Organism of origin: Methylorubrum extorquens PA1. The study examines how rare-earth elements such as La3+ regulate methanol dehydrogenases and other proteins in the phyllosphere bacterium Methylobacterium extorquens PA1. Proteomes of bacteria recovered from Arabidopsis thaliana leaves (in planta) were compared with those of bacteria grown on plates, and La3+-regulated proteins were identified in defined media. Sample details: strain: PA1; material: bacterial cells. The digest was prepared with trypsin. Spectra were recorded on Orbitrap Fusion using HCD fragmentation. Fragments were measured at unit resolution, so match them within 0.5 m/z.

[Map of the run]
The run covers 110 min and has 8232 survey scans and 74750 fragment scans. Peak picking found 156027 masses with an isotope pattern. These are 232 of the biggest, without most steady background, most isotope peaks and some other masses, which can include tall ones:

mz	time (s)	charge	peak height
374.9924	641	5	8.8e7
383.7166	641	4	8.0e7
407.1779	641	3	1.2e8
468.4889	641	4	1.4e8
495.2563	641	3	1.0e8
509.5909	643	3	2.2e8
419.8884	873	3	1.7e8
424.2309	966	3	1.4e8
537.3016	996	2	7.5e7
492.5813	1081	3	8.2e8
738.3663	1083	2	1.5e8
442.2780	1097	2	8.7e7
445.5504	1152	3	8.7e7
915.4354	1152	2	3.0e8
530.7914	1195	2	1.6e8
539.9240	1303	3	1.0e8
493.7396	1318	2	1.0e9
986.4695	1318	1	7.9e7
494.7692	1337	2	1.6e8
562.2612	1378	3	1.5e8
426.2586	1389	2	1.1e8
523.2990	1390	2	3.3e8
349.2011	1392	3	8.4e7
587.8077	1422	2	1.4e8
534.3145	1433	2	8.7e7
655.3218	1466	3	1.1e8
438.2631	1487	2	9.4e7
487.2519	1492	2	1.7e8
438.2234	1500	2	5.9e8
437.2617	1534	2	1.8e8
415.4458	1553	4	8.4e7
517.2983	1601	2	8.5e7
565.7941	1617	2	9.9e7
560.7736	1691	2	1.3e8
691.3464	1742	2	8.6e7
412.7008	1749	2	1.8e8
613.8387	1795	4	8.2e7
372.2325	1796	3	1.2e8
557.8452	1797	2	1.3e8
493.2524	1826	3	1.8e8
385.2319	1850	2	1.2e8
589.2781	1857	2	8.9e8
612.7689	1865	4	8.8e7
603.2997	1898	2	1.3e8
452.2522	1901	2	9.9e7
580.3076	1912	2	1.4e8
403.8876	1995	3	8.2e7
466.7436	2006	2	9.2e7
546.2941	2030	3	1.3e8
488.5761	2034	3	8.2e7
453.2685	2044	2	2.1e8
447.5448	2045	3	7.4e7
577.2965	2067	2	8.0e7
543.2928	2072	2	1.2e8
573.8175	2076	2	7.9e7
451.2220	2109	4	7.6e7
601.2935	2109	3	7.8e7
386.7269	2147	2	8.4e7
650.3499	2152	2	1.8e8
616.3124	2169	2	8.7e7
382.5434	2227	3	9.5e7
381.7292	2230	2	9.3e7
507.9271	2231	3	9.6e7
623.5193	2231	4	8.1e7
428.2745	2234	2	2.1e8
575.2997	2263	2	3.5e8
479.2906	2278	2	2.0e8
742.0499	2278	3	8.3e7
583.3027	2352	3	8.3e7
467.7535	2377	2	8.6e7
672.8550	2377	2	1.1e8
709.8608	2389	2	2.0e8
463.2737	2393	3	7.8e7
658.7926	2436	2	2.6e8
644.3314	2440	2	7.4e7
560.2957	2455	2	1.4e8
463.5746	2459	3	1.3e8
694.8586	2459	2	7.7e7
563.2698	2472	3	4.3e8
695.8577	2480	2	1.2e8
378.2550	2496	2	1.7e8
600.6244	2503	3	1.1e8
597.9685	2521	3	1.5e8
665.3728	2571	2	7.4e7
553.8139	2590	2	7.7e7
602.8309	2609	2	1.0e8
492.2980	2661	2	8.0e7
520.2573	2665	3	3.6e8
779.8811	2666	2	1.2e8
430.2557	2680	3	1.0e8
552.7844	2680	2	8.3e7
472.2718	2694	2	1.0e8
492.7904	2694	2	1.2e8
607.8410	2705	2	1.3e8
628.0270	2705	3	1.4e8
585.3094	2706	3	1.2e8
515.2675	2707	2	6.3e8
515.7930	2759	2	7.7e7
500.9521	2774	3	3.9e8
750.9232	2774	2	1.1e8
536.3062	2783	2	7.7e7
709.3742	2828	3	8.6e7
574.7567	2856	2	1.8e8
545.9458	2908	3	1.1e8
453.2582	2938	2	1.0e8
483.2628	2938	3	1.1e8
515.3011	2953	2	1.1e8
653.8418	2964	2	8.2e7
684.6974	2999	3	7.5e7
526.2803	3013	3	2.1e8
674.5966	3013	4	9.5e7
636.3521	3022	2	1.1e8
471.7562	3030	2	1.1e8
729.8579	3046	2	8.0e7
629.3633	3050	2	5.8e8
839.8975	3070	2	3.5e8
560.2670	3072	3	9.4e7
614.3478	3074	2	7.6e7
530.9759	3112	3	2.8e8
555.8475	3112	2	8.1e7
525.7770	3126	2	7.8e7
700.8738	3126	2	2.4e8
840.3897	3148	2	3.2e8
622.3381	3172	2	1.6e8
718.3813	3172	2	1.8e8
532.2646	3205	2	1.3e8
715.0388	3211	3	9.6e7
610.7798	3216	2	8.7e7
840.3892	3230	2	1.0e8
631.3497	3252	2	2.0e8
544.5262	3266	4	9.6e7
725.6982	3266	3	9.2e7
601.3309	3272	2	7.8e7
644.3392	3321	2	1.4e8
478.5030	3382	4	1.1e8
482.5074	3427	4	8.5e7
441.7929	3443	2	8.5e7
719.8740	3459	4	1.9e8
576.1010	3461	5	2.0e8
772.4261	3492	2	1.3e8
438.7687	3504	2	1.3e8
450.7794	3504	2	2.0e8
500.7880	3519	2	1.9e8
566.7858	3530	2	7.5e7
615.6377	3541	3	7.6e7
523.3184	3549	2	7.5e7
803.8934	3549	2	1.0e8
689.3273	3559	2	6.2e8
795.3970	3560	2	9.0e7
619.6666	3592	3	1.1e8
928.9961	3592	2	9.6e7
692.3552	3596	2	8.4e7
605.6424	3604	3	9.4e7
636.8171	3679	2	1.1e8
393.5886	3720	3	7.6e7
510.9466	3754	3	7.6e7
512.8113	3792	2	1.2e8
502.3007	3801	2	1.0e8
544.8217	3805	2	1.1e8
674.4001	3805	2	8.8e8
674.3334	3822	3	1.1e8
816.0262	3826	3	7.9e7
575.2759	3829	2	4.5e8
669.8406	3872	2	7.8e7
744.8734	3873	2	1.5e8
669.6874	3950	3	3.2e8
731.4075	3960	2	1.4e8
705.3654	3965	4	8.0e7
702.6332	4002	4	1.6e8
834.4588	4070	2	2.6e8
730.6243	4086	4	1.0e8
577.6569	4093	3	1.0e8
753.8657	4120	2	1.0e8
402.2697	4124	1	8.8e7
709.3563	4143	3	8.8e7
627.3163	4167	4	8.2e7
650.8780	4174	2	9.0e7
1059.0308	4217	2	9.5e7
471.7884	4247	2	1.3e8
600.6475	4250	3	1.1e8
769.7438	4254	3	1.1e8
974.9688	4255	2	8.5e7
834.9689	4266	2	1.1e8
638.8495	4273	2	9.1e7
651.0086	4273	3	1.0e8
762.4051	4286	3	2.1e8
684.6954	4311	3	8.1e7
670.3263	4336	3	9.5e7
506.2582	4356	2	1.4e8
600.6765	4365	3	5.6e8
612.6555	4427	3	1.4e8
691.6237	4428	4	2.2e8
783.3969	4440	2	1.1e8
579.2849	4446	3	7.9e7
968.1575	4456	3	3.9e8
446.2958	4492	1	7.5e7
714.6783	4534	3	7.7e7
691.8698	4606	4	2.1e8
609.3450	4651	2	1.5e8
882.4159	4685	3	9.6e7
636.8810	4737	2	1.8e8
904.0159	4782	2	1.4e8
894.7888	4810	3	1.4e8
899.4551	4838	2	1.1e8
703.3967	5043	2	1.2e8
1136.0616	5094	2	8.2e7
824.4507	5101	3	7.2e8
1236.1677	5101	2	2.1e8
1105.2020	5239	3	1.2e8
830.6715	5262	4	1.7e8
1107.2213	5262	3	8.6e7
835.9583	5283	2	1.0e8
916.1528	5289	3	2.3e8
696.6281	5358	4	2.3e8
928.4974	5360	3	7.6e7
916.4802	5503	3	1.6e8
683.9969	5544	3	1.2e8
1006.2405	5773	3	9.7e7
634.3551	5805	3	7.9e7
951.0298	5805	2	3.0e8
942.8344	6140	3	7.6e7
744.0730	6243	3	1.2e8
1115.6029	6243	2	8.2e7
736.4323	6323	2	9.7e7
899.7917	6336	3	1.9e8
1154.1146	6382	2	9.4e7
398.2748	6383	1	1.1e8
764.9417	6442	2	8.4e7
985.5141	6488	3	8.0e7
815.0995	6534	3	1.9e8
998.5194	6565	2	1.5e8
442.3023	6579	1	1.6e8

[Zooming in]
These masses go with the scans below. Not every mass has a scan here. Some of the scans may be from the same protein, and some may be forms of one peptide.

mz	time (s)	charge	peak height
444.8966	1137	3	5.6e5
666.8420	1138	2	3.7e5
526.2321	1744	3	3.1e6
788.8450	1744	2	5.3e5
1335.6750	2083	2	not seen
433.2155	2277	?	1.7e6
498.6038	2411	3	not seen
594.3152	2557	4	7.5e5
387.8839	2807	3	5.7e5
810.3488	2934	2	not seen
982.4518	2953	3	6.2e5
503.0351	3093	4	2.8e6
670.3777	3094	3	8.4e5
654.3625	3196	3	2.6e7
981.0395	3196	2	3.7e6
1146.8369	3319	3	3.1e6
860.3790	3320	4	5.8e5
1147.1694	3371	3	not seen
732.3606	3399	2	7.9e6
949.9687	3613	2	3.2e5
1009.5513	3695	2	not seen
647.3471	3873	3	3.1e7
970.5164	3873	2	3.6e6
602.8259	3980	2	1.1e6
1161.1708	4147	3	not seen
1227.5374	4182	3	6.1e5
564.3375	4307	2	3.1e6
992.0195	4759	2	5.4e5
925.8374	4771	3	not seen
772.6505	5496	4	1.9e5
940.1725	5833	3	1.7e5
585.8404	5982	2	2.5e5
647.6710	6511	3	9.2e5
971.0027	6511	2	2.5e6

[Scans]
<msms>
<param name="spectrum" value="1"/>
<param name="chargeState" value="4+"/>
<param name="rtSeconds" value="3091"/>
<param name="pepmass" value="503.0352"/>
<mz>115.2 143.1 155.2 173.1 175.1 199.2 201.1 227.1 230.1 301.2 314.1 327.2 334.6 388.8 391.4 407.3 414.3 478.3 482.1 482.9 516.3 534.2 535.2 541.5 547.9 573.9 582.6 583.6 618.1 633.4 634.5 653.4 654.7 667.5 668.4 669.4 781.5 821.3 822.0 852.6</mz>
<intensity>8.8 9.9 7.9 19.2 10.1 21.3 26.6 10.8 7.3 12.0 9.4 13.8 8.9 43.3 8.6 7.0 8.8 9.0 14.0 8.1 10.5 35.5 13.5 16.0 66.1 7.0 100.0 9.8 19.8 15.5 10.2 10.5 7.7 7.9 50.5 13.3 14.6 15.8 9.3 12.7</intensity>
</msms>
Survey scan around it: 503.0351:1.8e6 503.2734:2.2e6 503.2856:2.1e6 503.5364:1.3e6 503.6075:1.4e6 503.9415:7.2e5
Call: AAPEPPLVAPGLDKHVIER (high, 99%)
From: UPF0104 family protein (BK022_07340, A0A1S1P6C8, Methylorubrum extorquens)
Matched peaks: 143.1: b(2); 175.1: y(1); 327.2: y(5) 2+; 388.8: y(10) 3+; 391.4: y(6) 2+; 516.3: y(4); 534.2: y(9) 2+; 547.9: y(15) 3+; 582.6: y(10) 2+; 618.1: y(11) 2+; 653.4: y(5); 667.5: y(12) 2+; 781.5: y(6); 821.3: y(15) 2+

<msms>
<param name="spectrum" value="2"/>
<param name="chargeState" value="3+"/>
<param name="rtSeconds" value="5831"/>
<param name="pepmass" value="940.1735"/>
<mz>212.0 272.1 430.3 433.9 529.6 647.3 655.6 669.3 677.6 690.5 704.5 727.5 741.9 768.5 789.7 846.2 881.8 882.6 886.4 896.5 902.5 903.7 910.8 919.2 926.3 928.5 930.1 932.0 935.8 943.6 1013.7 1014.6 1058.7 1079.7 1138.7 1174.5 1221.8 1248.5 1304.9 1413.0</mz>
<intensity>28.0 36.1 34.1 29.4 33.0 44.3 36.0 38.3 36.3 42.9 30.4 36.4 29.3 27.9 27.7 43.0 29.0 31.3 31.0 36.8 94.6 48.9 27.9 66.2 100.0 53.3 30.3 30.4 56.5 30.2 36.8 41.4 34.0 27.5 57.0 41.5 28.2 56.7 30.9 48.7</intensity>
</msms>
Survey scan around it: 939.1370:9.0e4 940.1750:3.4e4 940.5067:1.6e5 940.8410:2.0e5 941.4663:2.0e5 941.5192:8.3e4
Call: unassigned

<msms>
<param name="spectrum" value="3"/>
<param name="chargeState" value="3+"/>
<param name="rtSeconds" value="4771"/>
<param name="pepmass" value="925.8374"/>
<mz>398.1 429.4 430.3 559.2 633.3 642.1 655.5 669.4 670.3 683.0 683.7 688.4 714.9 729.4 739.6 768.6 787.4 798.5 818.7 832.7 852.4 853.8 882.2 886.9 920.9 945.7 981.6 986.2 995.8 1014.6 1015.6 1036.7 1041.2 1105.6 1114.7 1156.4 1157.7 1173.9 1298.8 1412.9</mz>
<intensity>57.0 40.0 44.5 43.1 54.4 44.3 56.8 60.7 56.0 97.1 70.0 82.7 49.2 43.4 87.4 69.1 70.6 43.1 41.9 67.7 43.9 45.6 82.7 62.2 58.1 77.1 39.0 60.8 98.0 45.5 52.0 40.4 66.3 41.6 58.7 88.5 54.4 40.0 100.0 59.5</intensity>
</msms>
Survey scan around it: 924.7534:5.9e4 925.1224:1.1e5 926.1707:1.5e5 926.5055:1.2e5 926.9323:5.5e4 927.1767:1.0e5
Call: APLFEEKVVDHVLGQVQVVEEPVSK (fairly high, 90%)
From: Trigger factor (tig, A9W5F4, Methylorubrum extorquens)
Matched peaks: 429.4: b(4); 430.3: y(4); 559.2: y(5); 633.3: b(11) 2+; 683.0: b(12) 2+; 688.4: y(6); 739.6: b(13) 2+; 787.4: y(7); 882.2: y(16) 2+; 945.7: b(17) 2+; 1014.6: y(9); 1173.9: b(21) 2+; 1298.8: y(12)

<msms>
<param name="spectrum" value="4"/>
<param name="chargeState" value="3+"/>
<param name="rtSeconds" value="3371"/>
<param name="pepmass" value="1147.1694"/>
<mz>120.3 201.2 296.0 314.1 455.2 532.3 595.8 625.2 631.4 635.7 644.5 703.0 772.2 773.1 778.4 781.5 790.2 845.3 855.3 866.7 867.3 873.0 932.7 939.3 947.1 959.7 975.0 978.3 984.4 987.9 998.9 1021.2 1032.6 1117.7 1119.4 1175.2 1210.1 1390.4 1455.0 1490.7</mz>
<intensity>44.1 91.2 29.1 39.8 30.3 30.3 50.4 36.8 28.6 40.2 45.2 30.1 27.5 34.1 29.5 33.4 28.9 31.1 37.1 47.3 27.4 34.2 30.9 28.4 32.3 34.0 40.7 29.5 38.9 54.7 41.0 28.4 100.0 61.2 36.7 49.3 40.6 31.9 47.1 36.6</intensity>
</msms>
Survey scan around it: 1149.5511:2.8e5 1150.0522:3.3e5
Call: EALFAEDDEADAVTGGAATDEKPSESNN(+0.98)EAAADK (low, 45%) or EALFAEDDEADAVTGGAATDEKPSESN(+0.98)NEAAADK (very low, 30%)
Too few site-determining ions to place the modification firmly.
From: Trigger factor (tig, A9W5F4, Methylorubrum extorquens), if the peptide is right
Matched peaks (top candidate): 120.3: imm. F; 201.2: b(2); 296.0: b(3)-H2O; 314.1: b(3); 532.3: b(5); 867.3: b(18) 2+; 1032.6: y(21) 2+; 1117.7: y(23) 2+; 1175.2: y(24) 2+; 1390.4: y(28) 2+; 1455.0: y(29) 2+; 1490.7: y(14)

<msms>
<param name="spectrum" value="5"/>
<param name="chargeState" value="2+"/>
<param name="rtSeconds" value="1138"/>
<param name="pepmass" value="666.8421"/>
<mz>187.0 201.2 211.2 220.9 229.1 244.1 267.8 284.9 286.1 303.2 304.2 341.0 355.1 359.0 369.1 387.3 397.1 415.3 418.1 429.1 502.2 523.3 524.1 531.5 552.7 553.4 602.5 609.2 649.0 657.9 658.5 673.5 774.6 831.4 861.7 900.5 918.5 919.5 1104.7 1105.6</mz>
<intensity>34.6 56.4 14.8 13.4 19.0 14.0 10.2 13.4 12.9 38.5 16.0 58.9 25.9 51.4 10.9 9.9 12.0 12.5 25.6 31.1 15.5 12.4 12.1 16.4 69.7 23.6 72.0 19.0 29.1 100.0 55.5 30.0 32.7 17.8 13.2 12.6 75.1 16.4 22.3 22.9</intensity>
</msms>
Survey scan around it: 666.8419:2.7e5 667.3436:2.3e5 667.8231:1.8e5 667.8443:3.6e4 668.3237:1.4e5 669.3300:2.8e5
Call: EVGEGSTAALDRK (high, 99%)
From: Phosphatase PAP2 family protein (KEC54_17920, A0AAX3WAB4, Methylorubrum extorquens)
Matched peaks: 201.2: a(2); 211.2: b(2)-H2O; 229.1: b(2); 303.2: y(2); 387.3: a(4); 397.1: b(4)-H2O; 415.3: b(4); 418.1: y(3); 531.5: y(4); 552.7: y(11) 2+; 602.5: y(5); 657.9: precursor-H2O 2+; 673.5: y(6); 774.6: y(7); 861.7: y(8); 900.5: y(9)-H2O; 918.5: y(9); 919.5: y(9) M+1; 1104.7: y(11)

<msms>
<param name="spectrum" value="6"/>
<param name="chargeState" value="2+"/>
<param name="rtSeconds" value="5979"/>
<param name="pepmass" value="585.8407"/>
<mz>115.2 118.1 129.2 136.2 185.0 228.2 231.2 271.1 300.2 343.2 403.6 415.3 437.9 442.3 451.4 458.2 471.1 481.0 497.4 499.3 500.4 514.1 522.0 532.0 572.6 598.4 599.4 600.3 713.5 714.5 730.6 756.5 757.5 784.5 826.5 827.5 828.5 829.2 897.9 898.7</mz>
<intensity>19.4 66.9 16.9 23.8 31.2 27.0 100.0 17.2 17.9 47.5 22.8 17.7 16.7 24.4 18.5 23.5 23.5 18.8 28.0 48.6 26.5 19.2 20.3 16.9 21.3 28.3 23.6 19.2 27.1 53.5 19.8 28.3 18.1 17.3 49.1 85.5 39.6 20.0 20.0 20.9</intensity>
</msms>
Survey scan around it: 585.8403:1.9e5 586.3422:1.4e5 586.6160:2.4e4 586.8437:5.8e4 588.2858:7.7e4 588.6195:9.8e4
Call: (+43.01)-ALDVDKAALLV (medium, 80%) or ALDVDK(+43.01)AALLV (very low, 5%)
Too few site-determining ions to place the modification firmly.
From: Tellurite resistance protein TerB (BK022_23580, A0A1S1P0Y4, Methylorubrum extorquens)
Matched peaks (top candidate): 115.2: b(1); 118.1: y(1); 228.2: b(2); 231.2: y(2); 343.2: b(3); 415.3: y(4); 442.3: b(4); 756.5: b(7); 757.5: b(7) M+1; 827.5: b(8)

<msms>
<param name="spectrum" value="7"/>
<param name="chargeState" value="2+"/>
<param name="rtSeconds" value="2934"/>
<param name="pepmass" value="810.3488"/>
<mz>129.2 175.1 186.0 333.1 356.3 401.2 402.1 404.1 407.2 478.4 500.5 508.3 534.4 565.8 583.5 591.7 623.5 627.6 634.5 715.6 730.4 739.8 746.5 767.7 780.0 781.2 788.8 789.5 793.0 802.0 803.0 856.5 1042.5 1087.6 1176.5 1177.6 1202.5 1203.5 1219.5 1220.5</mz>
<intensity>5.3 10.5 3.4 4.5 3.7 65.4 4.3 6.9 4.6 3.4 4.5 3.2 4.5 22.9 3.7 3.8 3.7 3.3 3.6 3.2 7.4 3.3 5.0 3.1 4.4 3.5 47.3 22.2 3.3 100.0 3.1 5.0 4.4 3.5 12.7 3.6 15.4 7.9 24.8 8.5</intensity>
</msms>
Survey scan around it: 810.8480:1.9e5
Call: no peptide assigned

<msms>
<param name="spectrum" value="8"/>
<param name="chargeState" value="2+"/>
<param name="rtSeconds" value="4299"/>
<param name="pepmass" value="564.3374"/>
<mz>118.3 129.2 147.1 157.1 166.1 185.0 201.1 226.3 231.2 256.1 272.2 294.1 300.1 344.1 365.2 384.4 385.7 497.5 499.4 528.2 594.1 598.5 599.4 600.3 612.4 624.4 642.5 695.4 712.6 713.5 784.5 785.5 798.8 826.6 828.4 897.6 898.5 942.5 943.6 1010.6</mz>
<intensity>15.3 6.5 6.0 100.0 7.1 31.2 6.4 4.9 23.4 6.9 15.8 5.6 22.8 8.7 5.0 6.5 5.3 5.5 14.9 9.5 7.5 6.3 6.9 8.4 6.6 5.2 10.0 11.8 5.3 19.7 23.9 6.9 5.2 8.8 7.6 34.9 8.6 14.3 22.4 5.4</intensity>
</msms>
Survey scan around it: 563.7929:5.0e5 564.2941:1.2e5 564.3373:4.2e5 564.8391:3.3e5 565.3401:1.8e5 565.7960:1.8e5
Call: ALDVDKAALLV (high, 99%)
From: Tellurite resistance protein TerB (BK022_23580, A0A1S1P0Y4, Methylorubrum extorquens)
Matched peaks: 118.3: y(1); 157.1: a(2); 185.0: b(2); 231.2: y(2); 272.2: a(3); 300.1: b(3); 344.1: y(3); 365.2: y(7) 2+; 624.4: b(6)-H2O; 642.5: b(6); 695.4: b(7)-H2O; 712.6: y(7)-NH3; 713.5: b(7); 784.5: b(8); 785.5: b(8) M+1; 828.4: y(8); 897.6: b(9); 898.5: b(9) M+1; 943.6: y(9); 1010.6: b(10)

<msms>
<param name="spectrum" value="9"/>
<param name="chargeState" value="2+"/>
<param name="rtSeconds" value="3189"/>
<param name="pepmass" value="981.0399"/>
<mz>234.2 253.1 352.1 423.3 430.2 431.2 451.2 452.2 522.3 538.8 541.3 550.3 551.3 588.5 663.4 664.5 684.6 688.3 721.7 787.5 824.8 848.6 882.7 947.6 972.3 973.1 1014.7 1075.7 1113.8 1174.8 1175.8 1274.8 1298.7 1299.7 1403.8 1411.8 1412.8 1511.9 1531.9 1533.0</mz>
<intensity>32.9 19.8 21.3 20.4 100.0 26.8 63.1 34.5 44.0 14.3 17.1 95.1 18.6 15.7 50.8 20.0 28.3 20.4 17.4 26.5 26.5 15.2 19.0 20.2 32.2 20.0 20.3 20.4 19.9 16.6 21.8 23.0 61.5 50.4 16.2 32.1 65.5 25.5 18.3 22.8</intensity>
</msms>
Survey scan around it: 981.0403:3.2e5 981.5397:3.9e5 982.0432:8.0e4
Against scan 3, the neutral mass is about 814.43 Da lighter. The peaks in common include that scan's y(4), y(6), y(7), y(9) and y(12).
Call: VVDHVLGQVQVVEEPVSK (high, 99%)
From: Trigger factor (tig, A9W5F4, Methylorubrum extorquens)
Matched peaks: 234.2: y(2); 423.3: a(4); 430.2: y(4); 431.2: y(4) M+1; 451.2: b(4); 522.3: a(5); 541.3: y(5)-H2O; 550.3: b(5); 551.3: b(5) M+1; 663.4: b(6); 664.5: b(6) M+1; 688.3: y(6); 787.5: y(7); 824.8: y(15) 2+; 848.6: b(8); 947.6: b(9); 972.3: precursor-H2O 2+; 1014.7: y(9); 1075.7: b(10); 1113.8: y(10); 1174.8: b(11); 1298.7: y(12); 1299.7: y(12) M+1; 1411.8: y(13); 1531.9: b(14)

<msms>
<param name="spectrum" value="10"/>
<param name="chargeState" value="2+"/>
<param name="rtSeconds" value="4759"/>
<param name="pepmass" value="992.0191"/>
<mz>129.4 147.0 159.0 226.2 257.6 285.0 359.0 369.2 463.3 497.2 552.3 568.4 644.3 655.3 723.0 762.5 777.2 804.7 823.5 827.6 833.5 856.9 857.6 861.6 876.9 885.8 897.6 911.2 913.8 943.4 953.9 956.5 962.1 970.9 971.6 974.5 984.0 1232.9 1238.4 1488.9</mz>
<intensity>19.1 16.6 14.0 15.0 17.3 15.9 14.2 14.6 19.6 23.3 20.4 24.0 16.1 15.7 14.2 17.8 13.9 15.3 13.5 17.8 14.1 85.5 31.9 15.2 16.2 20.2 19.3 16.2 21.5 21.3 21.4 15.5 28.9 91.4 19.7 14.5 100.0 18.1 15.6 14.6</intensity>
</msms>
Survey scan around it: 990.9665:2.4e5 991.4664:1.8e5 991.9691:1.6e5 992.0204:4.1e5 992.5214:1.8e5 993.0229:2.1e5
Call: (+43.01)-NNPQALAELRAPLFEEK (fairly high, 90%)
From: Trigger factor (tig, A9W5F4, Methylorubrum extorquens)
Matched peaks: 147.0: y(1); 369.2: b(3); 497.2: b(4); 552.3: y(4); 568.4: b(5); 762.5: y(6); 833.5: y(7); 856.9: y(15) 2+; 913.8: y(16) 2+; 971.6: y(8)-H2O; 984.0: precursor-NH3 2+

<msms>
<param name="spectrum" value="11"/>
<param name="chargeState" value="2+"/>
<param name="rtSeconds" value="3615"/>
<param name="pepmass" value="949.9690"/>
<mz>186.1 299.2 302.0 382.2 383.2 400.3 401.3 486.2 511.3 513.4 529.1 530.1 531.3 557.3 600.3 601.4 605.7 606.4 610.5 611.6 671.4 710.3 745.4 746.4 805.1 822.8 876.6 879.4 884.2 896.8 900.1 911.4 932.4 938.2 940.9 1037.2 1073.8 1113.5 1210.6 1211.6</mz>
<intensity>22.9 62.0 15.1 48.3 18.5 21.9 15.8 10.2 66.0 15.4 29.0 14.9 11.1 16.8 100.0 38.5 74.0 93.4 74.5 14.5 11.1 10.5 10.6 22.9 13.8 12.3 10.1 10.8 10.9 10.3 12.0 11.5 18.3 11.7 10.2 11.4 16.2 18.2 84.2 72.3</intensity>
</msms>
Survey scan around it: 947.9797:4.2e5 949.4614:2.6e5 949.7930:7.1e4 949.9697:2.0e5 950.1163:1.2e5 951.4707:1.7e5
Call: unidentified

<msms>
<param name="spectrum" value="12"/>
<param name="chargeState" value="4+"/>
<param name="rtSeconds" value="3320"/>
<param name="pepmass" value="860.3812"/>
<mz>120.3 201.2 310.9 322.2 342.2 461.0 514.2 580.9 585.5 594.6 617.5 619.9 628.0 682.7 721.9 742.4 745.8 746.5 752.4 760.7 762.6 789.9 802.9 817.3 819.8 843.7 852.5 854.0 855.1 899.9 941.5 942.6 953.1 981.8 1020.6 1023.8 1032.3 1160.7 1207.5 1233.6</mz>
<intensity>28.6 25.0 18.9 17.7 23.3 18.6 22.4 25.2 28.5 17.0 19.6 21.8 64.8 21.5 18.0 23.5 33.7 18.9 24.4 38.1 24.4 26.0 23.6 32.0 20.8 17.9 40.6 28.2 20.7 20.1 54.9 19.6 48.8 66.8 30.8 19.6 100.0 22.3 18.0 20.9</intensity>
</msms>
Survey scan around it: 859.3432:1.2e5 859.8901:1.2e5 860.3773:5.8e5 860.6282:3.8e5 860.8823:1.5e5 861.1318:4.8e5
Call: EALFAEDDEADAVTGGAATDEKPSESNNEAAADK (low, 60%)
From: Trigger factor (tig, A9W5F4, Methylorubrum extorquens), if the peptide is right
Matched peaks: 120.3: imm. F; 201.2: b(2); 514.2: b(5)-H2O; 802.9: y(15) 2+; 953.1: y(19) 2+; 981.8: y(20) 2+; 1020.6: b(9); 1032.3: y(21) 2+

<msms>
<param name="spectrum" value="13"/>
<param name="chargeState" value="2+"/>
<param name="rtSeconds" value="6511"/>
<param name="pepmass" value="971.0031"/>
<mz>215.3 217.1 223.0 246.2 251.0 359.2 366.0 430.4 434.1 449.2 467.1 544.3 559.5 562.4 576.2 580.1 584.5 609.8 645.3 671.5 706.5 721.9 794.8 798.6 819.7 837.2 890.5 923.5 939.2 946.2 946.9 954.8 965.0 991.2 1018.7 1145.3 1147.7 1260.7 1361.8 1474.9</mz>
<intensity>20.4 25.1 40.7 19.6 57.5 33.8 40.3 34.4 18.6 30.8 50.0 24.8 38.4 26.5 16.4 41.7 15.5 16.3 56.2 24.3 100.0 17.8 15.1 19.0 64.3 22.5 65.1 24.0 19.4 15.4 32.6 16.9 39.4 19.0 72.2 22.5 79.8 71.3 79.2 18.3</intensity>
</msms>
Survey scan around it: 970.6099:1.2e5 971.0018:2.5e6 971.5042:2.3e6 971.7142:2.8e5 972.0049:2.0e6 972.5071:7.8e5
Call: SYDTLTLEQALFEALAR (high, 99%)
From: Tellurite resistance protein TerB (BK022_23580, A0A1S1P0Y4, Methylorubrum extorquens)
Matched peaks: 223.0: a(2); 246.2: y(2); 251.0: b(2); 359.2: y(3); 430.4: y(4); 449.2: b(4)-H2O; 467.1: b(4); 559.5: y(5); 562.4: b(5)-H2O; 706.5: y(6); 819.7: y(7); 837.2: y(15)-H2O 2+; 890.5: y(8); 923.5: b(8); 1018.7: y(9); 1147.7: y(10); 1260.7: y(11); 1361.8: y(12); 1474.9: y(13)

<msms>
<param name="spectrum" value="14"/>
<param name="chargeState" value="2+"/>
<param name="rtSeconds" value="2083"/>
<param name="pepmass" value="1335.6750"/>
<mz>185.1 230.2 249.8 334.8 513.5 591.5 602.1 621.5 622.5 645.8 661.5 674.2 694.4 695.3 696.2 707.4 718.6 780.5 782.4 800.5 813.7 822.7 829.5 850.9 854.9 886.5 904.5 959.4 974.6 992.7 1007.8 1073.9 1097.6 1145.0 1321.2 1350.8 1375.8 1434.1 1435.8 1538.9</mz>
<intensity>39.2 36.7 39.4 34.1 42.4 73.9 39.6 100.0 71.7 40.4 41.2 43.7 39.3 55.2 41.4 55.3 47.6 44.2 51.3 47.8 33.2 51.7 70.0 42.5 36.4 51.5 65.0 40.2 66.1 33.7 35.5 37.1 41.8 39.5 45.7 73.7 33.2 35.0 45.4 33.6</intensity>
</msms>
Call: unassigned

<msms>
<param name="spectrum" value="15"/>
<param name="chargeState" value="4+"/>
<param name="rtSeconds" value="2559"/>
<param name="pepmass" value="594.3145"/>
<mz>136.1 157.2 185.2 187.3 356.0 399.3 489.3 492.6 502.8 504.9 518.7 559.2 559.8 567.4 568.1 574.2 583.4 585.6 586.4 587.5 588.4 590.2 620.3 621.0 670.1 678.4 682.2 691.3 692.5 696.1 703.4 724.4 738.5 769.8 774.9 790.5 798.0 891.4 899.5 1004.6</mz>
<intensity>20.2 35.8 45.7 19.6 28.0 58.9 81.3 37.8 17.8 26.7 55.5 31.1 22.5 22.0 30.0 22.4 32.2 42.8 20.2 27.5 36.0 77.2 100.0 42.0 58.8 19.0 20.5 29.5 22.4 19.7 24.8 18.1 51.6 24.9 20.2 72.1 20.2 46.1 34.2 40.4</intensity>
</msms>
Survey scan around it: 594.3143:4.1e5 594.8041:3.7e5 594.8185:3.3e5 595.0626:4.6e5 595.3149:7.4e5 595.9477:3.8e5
Call: no confident match

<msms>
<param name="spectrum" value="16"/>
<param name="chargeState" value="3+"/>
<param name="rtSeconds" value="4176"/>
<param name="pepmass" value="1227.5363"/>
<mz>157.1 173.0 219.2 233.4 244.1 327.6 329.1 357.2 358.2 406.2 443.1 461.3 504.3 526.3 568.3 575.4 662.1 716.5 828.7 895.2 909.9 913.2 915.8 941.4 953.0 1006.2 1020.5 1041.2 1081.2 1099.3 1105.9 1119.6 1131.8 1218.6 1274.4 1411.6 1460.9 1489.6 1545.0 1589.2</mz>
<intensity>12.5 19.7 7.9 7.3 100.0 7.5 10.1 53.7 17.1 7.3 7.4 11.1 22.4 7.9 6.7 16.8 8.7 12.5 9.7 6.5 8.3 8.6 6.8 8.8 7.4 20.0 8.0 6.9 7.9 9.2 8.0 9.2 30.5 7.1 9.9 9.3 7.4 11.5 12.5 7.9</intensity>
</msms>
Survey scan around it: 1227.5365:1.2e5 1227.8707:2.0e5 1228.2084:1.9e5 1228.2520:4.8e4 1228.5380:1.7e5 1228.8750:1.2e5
Call: (+43.01)-EALFAEDDEADAVTGGAATDEKPSESNNEAAADKAAG (low, 40%)
From: Trigger factor (tig, A9W5F4, Methylorubrum extorquens), if the peptide is right
Matched peaks: 173.0: b(1); 244.1: b(2); 329.1: a(3) or y(4)-NH3; 357.2: b(3); 358.2: b(3) M+1; 461.3: y(5); 504.3: b(4); 575.4: b(5); 716.5: y(15) 2+; 953.0: y(19) 2+; 1081.2: y(23) 2+; 1131.8: y(24) 2+; 1274.4: y(27) 2+; 1545.0: y(32)-H2O 2+ or y(32)-NH3 2+; 1589.2: y(33) 2+

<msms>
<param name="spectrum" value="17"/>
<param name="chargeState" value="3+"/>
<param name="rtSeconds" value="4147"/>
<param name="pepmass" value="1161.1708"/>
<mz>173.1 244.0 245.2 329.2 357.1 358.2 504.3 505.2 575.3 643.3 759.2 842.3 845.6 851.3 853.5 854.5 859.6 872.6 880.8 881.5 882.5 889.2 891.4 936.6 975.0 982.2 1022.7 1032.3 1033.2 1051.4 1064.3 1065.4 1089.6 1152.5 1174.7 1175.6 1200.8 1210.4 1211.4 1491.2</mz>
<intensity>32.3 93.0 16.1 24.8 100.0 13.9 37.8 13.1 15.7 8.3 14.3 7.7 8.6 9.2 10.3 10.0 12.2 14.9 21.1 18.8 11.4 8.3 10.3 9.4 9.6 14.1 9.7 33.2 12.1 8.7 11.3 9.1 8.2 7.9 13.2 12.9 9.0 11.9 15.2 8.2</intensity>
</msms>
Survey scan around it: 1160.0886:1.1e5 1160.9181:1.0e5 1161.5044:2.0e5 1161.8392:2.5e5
Call: (+43.01)-EALFAEDDEADAVTGGAATDEKPSESNNEAAADK (low, 40%)
From: Trigger factor (tig, A9W5F4, Methylorubrum extorquens), if the peptide is right
Matched peaks: 173.1: b(1); 244.0: b(2); 329.2: a(3); 357.1: b(3); 358.2: b(3) M+1; 504.3: b(4); 505.2: b(4) M+1; 575.3: b(5); 853.5: b(17) 2+ or y(16) 2+; 889.2: y(17) 2+ or b(18) 2+; 1032.3: y(21) 2+; 1174.7: y(24) 2+; 1210.4: y(25) 2+

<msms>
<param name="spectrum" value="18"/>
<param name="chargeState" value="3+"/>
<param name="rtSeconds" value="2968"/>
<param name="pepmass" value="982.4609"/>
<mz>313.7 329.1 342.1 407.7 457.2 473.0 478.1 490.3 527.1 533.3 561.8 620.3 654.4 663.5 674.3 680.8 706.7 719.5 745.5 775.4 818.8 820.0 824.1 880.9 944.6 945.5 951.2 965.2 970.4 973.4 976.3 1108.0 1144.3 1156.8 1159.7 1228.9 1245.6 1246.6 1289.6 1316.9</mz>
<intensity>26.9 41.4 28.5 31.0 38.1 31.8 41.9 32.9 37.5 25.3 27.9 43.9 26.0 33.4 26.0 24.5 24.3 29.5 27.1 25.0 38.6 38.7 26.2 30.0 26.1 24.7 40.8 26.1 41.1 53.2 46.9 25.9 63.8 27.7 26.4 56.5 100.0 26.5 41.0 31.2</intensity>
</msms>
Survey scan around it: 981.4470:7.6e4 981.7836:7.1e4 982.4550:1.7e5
Call: none found

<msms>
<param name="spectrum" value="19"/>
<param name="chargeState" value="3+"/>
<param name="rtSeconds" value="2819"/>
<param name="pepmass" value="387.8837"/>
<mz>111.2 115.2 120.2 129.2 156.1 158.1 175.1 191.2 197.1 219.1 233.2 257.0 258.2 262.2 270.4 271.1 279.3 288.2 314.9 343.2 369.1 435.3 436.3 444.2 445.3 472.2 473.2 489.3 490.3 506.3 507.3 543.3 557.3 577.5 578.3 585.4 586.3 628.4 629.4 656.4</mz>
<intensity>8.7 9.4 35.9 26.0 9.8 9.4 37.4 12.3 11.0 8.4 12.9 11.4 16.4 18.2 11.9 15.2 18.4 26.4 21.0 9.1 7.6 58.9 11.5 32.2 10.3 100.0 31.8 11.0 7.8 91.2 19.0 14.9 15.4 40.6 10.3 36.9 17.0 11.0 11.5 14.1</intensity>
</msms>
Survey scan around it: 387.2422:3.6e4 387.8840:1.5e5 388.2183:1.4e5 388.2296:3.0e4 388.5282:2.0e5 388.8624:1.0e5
Call: GREEIAAFLR (high, 98%)
From: DUF1348 family protein (Mchl_3423, B7KUL4, Methylorubrum extorquens)
Matched peaks: 120.2: imm. F; 158.1: y(1)-NH3; 175.1: y(1); 197.1: b(2)-NH3; 288.2: y(2); 343.2: b(3); 369.1: y(9) 3+; 435.3: y(3); 436.3: y(3) M+1; 444.2: a(4); 472.2: b(4); 473.2: b(4) M+1; 506.3: y(4); 507.3: y(4) M+1; 577.5: y(5); 578.3: y(5) M+1; 585.4: b(5); 586.3: b(5) M+1; 656.4: b(6)

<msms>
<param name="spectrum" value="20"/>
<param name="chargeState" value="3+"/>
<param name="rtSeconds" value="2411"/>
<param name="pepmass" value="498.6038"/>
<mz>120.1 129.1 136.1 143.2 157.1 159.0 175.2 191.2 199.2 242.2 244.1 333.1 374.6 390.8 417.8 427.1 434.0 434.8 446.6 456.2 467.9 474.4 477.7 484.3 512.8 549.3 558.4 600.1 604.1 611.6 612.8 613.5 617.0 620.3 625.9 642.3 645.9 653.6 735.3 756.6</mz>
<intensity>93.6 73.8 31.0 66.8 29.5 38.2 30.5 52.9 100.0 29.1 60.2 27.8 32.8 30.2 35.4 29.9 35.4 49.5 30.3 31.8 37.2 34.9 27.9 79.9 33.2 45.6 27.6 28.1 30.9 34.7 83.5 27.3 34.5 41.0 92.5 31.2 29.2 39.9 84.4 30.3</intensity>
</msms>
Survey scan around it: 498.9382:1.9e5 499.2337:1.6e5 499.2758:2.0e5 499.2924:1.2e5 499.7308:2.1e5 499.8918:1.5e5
Call: (+43.01)-LIKEVWAHQGNR (fairly high, 85%)
From: DUF1348 family protein (Mchl_3423, B7KUL4, Methylorubrum extorquens)
Matched peaks: 129.1: a(1); 157.1: b(1); 159.0: imm. W; 175.2: y(1); 242.2: a(2); 434.8: y(7) 2+; 474.4: y(4); 484.3: y(8) 2+; 549.3: y(9) 2+; 611.6: y(5); 612.8: y(10) 2+

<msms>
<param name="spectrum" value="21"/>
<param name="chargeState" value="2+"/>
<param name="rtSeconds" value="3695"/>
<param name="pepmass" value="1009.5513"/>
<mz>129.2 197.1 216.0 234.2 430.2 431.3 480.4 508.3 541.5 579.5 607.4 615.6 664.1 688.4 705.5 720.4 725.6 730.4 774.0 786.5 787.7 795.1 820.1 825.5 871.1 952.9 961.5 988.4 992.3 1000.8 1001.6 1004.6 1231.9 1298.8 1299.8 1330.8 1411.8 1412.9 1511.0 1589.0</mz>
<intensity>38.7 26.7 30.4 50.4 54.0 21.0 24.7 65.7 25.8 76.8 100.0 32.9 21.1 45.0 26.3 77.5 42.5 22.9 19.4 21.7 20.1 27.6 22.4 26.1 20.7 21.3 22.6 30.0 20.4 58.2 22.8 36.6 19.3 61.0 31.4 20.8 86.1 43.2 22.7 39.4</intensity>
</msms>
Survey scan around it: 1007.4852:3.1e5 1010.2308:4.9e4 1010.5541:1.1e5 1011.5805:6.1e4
Relative to scan 9, this peptide measures about 57.02 Da heavier. Recurring here: that scan's y(2), y(4), y(6), y(12) and y(13). Shifted by that mass: scan 9's b(4) to 508.3, b(5) to 607.4, b(6) to 720.4, b(9) to 1004.6, b(11) to 1231.9.
Call: (+57.02)-VVDHVLGQVQVVEEPVSK (low, 55%)
From: Trigger factor (tig, A9W5F4, Methylorubrum extorquens), if the peptide is right
Matched peaks: 129.2: a(1); 234.2: y(2); 430.2: y(4); 431.3: y(4) M+1; 480.4: a(4); 508.3: b(4); 607.4: b(5); 688.4: y(6); 720.4: b(6); 730.4: b(13) 2+; 795.1: b(14) 2+; 1000.8: precursor-H2O 2+; 1004.6: b(9); 1231.9: b(11); 1298.8: y(12); 1299.8: y(12) M+1; 1330.8: b(12); 1411.8: y(13); 1412.9: y(13) M+1; 1511.0: y(14); 1589.0: b(14)

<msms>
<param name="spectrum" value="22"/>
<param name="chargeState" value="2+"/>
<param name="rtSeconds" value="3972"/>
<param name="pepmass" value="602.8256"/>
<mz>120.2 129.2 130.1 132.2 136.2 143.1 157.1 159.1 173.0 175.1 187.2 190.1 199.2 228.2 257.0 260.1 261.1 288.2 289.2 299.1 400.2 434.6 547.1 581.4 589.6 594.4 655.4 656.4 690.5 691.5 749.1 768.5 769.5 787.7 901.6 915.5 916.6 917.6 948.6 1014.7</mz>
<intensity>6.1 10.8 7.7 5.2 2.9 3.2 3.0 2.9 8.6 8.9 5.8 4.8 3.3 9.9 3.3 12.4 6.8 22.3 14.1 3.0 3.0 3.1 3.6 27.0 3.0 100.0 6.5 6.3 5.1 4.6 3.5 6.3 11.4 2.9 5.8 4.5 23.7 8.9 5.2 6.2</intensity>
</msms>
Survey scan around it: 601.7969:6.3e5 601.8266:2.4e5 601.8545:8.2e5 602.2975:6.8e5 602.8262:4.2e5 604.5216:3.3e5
Call: (+43.01)-GREEIAAFLR (medium, 75%)
From: DUF1348 family protein (Mchl_3423, B7KUL4, Methylorubrum extorquens), if the peptide is right
Matched peaks: 120.2: imm. F; 157.1: y(1)-H2O; 175.1: y(1); 257.0: b(2); 288.2: y(2); 690.5: y(6); 948.6: y(8)

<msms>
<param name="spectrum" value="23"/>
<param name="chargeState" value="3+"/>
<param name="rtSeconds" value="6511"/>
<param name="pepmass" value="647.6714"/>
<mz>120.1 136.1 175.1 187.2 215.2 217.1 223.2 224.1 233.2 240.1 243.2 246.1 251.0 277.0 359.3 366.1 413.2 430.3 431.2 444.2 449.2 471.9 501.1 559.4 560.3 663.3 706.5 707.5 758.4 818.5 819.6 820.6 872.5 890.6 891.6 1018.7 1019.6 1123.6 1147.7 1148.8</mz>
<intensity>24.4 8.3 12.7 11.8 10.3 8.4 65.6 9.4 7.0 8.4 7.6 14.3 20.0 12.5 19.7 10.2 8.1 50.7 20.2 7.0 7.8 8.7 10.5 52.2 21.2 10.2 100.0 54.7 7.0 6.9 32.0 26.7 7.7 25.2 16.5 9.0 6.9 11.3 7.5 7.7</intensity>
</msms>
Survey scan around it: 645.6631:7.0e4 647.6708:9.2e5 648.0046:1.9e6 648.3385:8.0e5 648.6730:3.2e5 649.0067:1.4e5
The same neutral mass as scan 13, at another charge and at about the same time. Shared peaks include that scan's y(3), y(4), y(5), y(6), y(7), y(8), y(9) and y(10).
Call: SYDTLTLEQALFEALAR (high, 99%)
From: Tellurite resistance protein TerB (BK022_23580, A0A1S1P0Y4, Methylorubrum extorquens)
Matched peaks: 120.1: imm. F; 136.1: imm. Y; 175.1: y(1); 223.2: a(2); 233.2: b(2)-H2O; 246.1: y(2); 251.0: b(2); 359.3: y(3); 366.1: b(3); 413.2: y(4)-NH3; 430.3: y(4); 431.2: y(4) M+1; 449.2: b(4)-H2O; 559.4: y(5); 560.3: y(5) M+1; 663.3: b(6)-H2O; 706.5: y(6); 707.5: y(6) M+1; 819.6: y(7); 872.5: y(8)-H2O; 890.6: y(8); 891.6: y(8) M+1; 1018.7: y(9); 1019.6: y(9) M+1; 1147.7: y(10)

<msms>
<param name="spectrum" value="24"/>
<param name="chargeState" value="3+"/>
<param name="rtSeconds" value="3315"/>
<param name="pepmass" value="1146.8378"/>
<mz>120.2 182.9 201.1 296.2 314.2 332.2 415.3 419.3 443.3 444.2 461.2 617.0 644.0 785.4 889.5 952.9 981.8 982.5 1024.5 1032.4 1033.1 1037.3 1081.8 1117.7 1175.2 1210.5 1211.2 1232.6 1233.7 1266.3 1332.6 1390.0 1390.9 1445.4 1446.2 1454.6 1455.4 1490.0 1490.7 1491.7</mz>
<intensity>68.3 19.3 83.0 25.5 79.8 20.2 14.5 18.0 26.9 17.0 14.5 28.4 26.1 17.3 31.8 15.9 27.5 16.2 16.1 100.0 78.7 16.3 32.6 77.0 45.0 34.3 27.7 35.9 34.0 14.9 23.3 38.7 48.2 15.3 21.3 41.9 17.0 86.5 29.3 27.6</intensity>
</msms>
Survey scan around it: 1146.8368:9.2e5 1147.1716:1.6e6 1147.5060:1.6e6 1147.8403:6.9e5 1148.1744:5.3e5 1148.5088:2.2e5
Call: EALFAEDDEADAVTGGAATDEKPSESNNEAAADK (fairly high, 90%)
From: Trigger factor (tig, A9W5F4, Methylorubrum extorquens)
Matched peaks: 120.2: imm. F; 201.1: b(2); 296.2: b(3)-H2O; 314.2: b(3); 443.3: b(4)-H2O; 461.2: b(4); 617.0: y(12) 2+ or y(18) 3+; 952.9: y(19) 2+; 981.8: y(20) 2+; 1032.4: y(21) 2+; 1081.8: y(22) 2+; 1210.5: y(25) 2+; 1232.6: y(12); 1233.7: y(12) M+1; 1390.0: y(28) 2+; 1445.4: y(29)-H2O 2+; 1454.6: y(29) 2+; 1490.0: y(30) 2+

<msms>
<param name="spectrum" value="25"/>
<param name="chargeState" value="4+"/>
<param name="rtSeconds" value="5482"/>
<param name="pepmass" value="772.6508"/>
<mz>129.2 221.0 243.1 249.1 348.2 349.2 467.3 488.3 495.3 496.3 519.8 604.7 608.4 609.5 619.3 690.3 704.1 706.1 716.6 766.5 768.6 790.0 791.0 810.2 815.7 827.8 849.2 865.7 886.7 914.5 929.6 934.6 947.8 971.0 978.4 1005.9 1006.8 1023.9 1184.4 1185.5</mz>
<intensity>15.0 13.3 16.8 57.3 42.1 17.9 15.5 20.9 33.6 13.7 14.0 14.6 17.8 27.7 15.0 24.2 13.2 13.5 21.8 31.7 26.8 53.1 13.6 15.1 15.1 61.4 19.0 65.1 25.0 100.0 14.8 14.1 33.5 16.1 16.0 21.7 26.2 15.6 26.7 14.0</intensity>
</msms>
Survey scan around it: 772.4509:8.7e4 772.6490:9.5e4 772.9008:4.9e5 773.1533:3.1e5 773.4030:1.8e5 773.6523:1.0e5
Call: (-17.03)-QHVFLIAADVADKGGITESEHAVLDELAR (high, 99%)
From: Tellurite resistance protein TerB (BK022_23580, A0A1S1P0Y4, Methylorubrum extorquens)
Matched peaks: 221.0: a(2); 249.1: b(2); 348.2: b(3); 467.3: a(4); 488.3: y(4); 495.3: b(4); 496.3: b(4) M+1; 608.4: b(5); 704.1: y(20) 3+; 716.6: y(6); 766.5: y(22) 3+; 790.0: y(23) 3+; 810.2: b(16) 2+; 815.7: y(7); 827.8: y(24) 3+; 849.2: y(16) 2+; 886.7: y(8); 914.5: y(26) 3+; 978.4: b(9); 1005.9: y(19) 2+; 1184.4: y(23) 2+

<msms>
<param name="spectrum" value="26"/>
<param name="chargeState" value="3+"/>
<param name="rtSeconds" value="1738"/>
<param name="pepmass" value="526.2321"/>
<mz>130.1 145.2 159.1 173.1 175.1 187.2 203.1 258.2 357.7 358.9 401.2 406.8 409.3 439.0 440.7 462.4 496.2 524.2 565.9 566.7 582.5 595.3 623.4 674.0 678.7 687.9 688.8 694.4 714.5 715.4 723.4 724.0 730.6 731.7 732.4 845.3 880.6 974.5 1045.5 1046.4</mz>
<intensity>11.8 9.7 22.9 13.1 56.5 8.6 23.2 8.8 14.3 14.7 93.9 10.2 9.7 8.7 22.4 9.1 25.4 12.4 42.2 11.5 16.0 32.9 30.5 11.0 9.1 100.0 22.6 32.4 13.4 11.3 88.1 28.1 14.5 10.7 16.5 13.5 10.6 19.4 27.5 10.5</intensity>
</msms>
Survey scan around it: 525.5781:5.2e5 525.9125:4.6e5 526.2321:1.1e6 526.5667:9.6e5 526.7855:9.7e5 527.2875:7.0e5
Call: MAEDAWNSRDPER (high, 99%)
From: DUF1348 family protein (Mchl_3423, B7KUL4, Methylorubrum extorquens)
Matched peaks: 159.1: imm. W; 175.1: y(1); 203.1: b(2); 401.2: y(3); 565.9: y(9) 2+; 623.4: y(10) 2+; 687.9: y(11) 2+; 714.5: y(12)-H2O 2+; 723.4: y(12) 2+

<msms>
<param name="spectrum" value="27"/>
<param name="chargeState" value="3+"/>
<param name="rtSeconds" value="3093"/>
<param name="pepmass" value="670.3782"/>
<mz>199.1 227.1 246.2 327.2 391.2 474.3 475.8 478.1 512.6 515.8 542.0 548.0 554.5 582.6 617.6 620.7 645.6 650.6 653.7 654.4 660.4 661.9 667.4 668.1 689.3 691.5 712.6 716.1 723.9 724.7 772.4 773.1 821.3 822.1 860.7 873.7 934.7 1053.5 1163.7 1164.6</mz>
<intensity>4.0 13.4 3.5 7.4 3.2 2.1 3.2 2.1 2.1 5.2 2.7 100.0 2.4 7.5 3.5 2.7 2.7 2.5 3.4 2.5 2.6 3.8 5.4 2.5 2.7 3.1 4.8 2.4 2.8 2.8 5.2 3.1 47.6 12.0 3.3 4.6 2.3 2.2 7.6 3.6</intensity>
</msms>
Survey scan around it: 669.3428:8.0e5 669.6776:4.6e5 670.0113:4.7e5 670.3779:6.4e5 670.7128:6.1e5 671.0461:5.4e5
The same neutral mass as scan 1, in a different charge state and at about the same time. Recurring here: that scan's y(5) 2+, y(6) 2+, y(10) 2+, y(12) 2+, y(15) 2+ and y(15) 3+.
Call: AAPEPPLVAPGLDKHVIER (fairly high, 90%)
From: UPF0104 family protein (BK022_07340, A0A1S1P6C8, Methylorubrum extorquens)
Matched peaks: 327.2: y(5) 2+; 391.2: y(6) 2+; 548.0: y(15) 3+; 582.6: y(10) 2+; 667.4: y(12) 2+; 723.9: y(13) 2+; 772.4: y(14) 2+; 821.3: y(15) 2+; 1163.7: y(10); 1164.6: y(10) M+1

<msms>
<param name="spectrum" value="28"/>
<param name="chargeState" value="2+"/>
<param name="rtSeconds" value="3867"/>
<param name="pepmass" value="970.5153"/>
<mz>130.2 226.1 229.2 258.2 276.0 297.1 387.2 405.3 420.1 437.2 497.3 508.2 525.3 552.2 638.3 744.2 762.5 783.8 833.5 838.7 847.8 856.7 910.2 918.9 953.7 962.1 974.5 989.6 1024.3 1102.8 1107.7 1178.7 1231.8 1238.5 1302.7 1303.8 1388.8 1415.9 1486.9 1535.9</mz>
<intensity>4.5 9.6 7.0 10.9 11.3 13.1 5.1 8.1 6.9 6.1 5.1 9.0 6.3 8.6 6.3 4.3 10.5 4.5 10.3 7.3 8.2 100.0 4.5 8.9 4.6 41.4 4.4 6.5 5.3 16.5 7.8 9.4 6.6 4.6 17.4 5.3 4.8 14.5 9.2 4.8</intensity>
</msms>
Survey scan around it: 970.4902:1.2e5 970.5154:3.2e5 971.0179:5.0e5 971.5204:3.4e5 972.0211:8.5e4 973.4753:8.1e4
Relative to scan 10, this peptide measures about 43.01 Da lighter. Recurring here: scan 10's y(4), y(6), y(7) and y(15) 2+. Moved by the same mass: that scan's b(5) to 525.3.
Call: NNPQALAELRAPLFEEK (high, 99%)
From: Trigger factor (tig, A9W5F4, Methylorubrum extorquens)
Matched peaks: 130.2: y(1)-NH3; 229.2: b(2); 258.2: y(2)-H2O; 276.0: y(2); 387.2: y(3)-H2O; 405.3: y(3); 437.2: b(4)-NH3; 497.3: a(5); 508.2: b(5)-NH3; 525.3: b(5); 552.2: y(4); 638.3: b(6); 744.2: y(13) 2+; 762.5: y(6); 833.5: y(7); 838.7: b(8); 847.8: y(15)-H2O 2+; 856.7: y(15) 2+; 989.6: y(8); 1102.8: y(9); 1107.7: b(10); 1178.7: b(11); 1231.8: y(10); 1302.7: y(11); 1303.8: y(11) M+1; 1388.8: b(13); 1415.9: y(12); 1486.9: y(13); 1535.9: b(14)

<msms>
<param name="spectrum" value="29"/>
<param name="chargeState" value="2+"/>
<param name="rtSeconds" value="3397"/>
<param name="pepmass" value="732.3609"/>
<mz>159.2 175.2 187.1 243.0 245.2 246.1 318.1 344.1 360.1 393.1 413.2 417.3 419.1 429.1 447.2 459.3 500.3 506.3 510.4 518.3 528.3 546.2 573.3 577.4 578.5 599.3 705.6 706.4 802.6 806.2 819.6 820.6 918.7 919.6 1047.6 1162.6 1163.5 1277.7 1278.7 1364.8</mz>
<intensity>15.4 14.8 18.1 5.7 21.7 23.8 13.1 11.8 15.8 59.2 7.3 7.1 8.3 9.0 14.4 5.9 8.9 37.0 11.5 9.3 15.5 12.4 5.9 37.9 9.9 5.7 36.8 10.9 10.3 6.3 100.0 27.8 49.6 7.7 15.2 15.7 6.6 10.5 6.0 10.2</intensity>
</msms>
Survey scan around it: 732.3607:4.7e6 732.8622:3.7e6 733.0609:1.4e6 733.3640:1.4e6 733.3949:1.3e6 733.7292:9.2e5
Call: VSDDEVNQALFAR (high, 99%)
From: Trigger factor (tig, A9W5F4, Methylorubrum extorquens)
Matched peaks: 159.2: a(2); 175.2: y(1); 187.1: b(2); 246.1: y(2); 393.1: y(3); 417.3: b(4); 506.3: y(4); 518.3: a(5); 528.3: b(5)-H2O; 546.2: b(5); 577.4: y(5); 578.5: y(5) M+1; 705.6: y(6); 706.4: y(6) M+1; 802.6: y(7)-NH3; 819.6: y(7); 820.6: y(7) M+1; 918.7: y(8); 919.6: y(8) M+1; 1047.6: y(9); 1162.6: y(10); 1163.5: y(10) M+1; 1277.7: y(11); 1278.7: y(11) M+1; 1364.8: y(12)

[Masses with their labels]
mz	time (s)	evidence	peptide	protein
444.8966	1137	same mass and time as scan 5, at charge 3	EVGEGSTAALDRK	Phosphatase PAP2 family protein (A0AAX3WAB4)
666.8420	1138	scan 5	EVGEGSTAALDRK	Phosphatase PAP2 family protein (A0AAX3WAB4)
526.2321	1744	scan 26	MAEDAWNSRDPER	DUF1348 family protein (B7KUL4)
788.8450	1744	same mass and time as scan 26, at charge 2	MAEDAWNSRDPER	DUF1348 family protein (B7KUL4)
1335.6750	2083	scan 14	unlabelled	-
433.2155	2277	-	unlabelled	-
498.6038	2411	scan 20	(+43.01)-LIKEVWAHQGNR	DUF1348 family protein (B7KUL4)
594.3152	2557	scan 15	unlabelled	-
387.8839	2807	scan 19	GREEIAAFLR	DUF1348 family protein (B7KUL4)
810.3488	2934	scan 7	unlabelled	-
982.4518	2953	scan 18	unlabelled	-
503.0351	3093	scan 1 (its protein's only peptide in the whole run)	AAPEPPLVAPGLDKHVIER	UPF0104 family protein (A0A1S1P6C8) (rests on one peptide)
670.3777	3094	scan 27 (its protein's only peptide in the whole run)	AAPEPPLVAPGLDKHVIER	UPF0104 family protein (A0A1S1P6C8) (rests on one peptide)
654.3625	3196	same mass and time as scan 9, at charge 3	VVDHVLGQVQVVEEPVSK	tig
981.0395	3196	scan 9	VVDHVLGQVQVVEEPVSK	tig
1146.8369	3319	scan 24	EALFAEDDEADAVTGGAATDEKPSESNNEAAADK	tig
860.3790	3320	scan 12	EALFAEDDEADAVTGGAATDEKPSESNNEAAADK (uncertain)	tig, if the peptide is right
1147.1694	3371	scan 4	EALFAEDDEADAVTGGAATDEKPSESNN(+0.98)EAAADK (only a guess)	tig, if the peptide is right
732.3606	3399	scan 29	VSDDEVNQALFAR	tig
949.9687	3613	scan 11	unlabelled	-
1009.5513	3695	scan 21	(+57.02)-VVDHVLGQVQVVEEPVSK (uncertain)	tig, if the peptide is right
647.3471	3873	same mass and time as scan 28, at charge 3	NNPQALAELRAPLFEEK	tig
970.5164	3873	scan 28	NNPQALAELRAPLFEEK	tig
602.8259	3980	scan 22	(+43.01)-GREEIAAFLR (uncertain)	DUF1348 family protein (B7KUL4), if the peptide is right
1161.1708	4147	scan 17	(+43.01)-EALFAEDDEADAVTGGAATDEKPSESNNEAAADK (only a guess)	tig, if the peptide is right
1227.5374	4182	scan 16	(+43.01)-EALFAEDDEADAVTGGAATDEKPSESNNEAAADKAAG (only a guess)	tig, if the peptide is right
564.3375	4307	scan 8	ALDVDKAALLV	Tellurite resistance protein TerB (A0A1S1P0Y4)
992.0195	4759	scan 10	(+43.01)-NNPQALAELRAPLFEEK	tig
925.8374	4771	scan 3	APLFEEKVVDHVLGQVQVVEEPVSK	tig
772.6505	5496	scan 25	(-17.03)-QHVFLIAADVADKGGITESEHAVLDELAR	Tellurite resistance protein TerB (A0A1S1P0Y4)
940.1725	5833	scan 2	unlabelled	-
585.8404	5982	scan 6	(+43.01)-ALDVDKAALLV (site uncertain)	Tellurite resistance protein TerB (A0A1S1P0Y4)
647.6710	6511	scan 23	SYDTLTLEQALFEALAR	Tellurite resistance protein TerB (A0A1S1P0Y4)
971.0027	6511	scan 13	SYDTLTLEQALFEALAR	Tellurite resistance protein TerB (A0A1S1P0Y4)

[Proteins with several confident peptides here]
- Scans 3, 9, 10, 24, 28 and 29: 5 peptides of Trigger factor (tig, A9W5F4, Methylorubrum extorquens). These scans cover residues 378-390 and 407-475 of its 478 residues. Scans 4, 12, 16, 17 and 21 may belong here too.
- Scans 6, 8, 13, 23 and 25: 3 peptides of Tellurite resistance protein TerB (BK022_23580, A0A1S1P0Y4, Methylorubrum extorquens). These scans cover residues 63-79 and 105-144 of its 144 residues.
- Scans 19, 20 and 26: 3 peptides of DUF1348 family protein (Mchl_3423, B7KUL4, Methylorubrum extorquens). These scans cover residues 20-32, 52-61 and 72-83 of its 154 residues. Scan 22 may belong here too.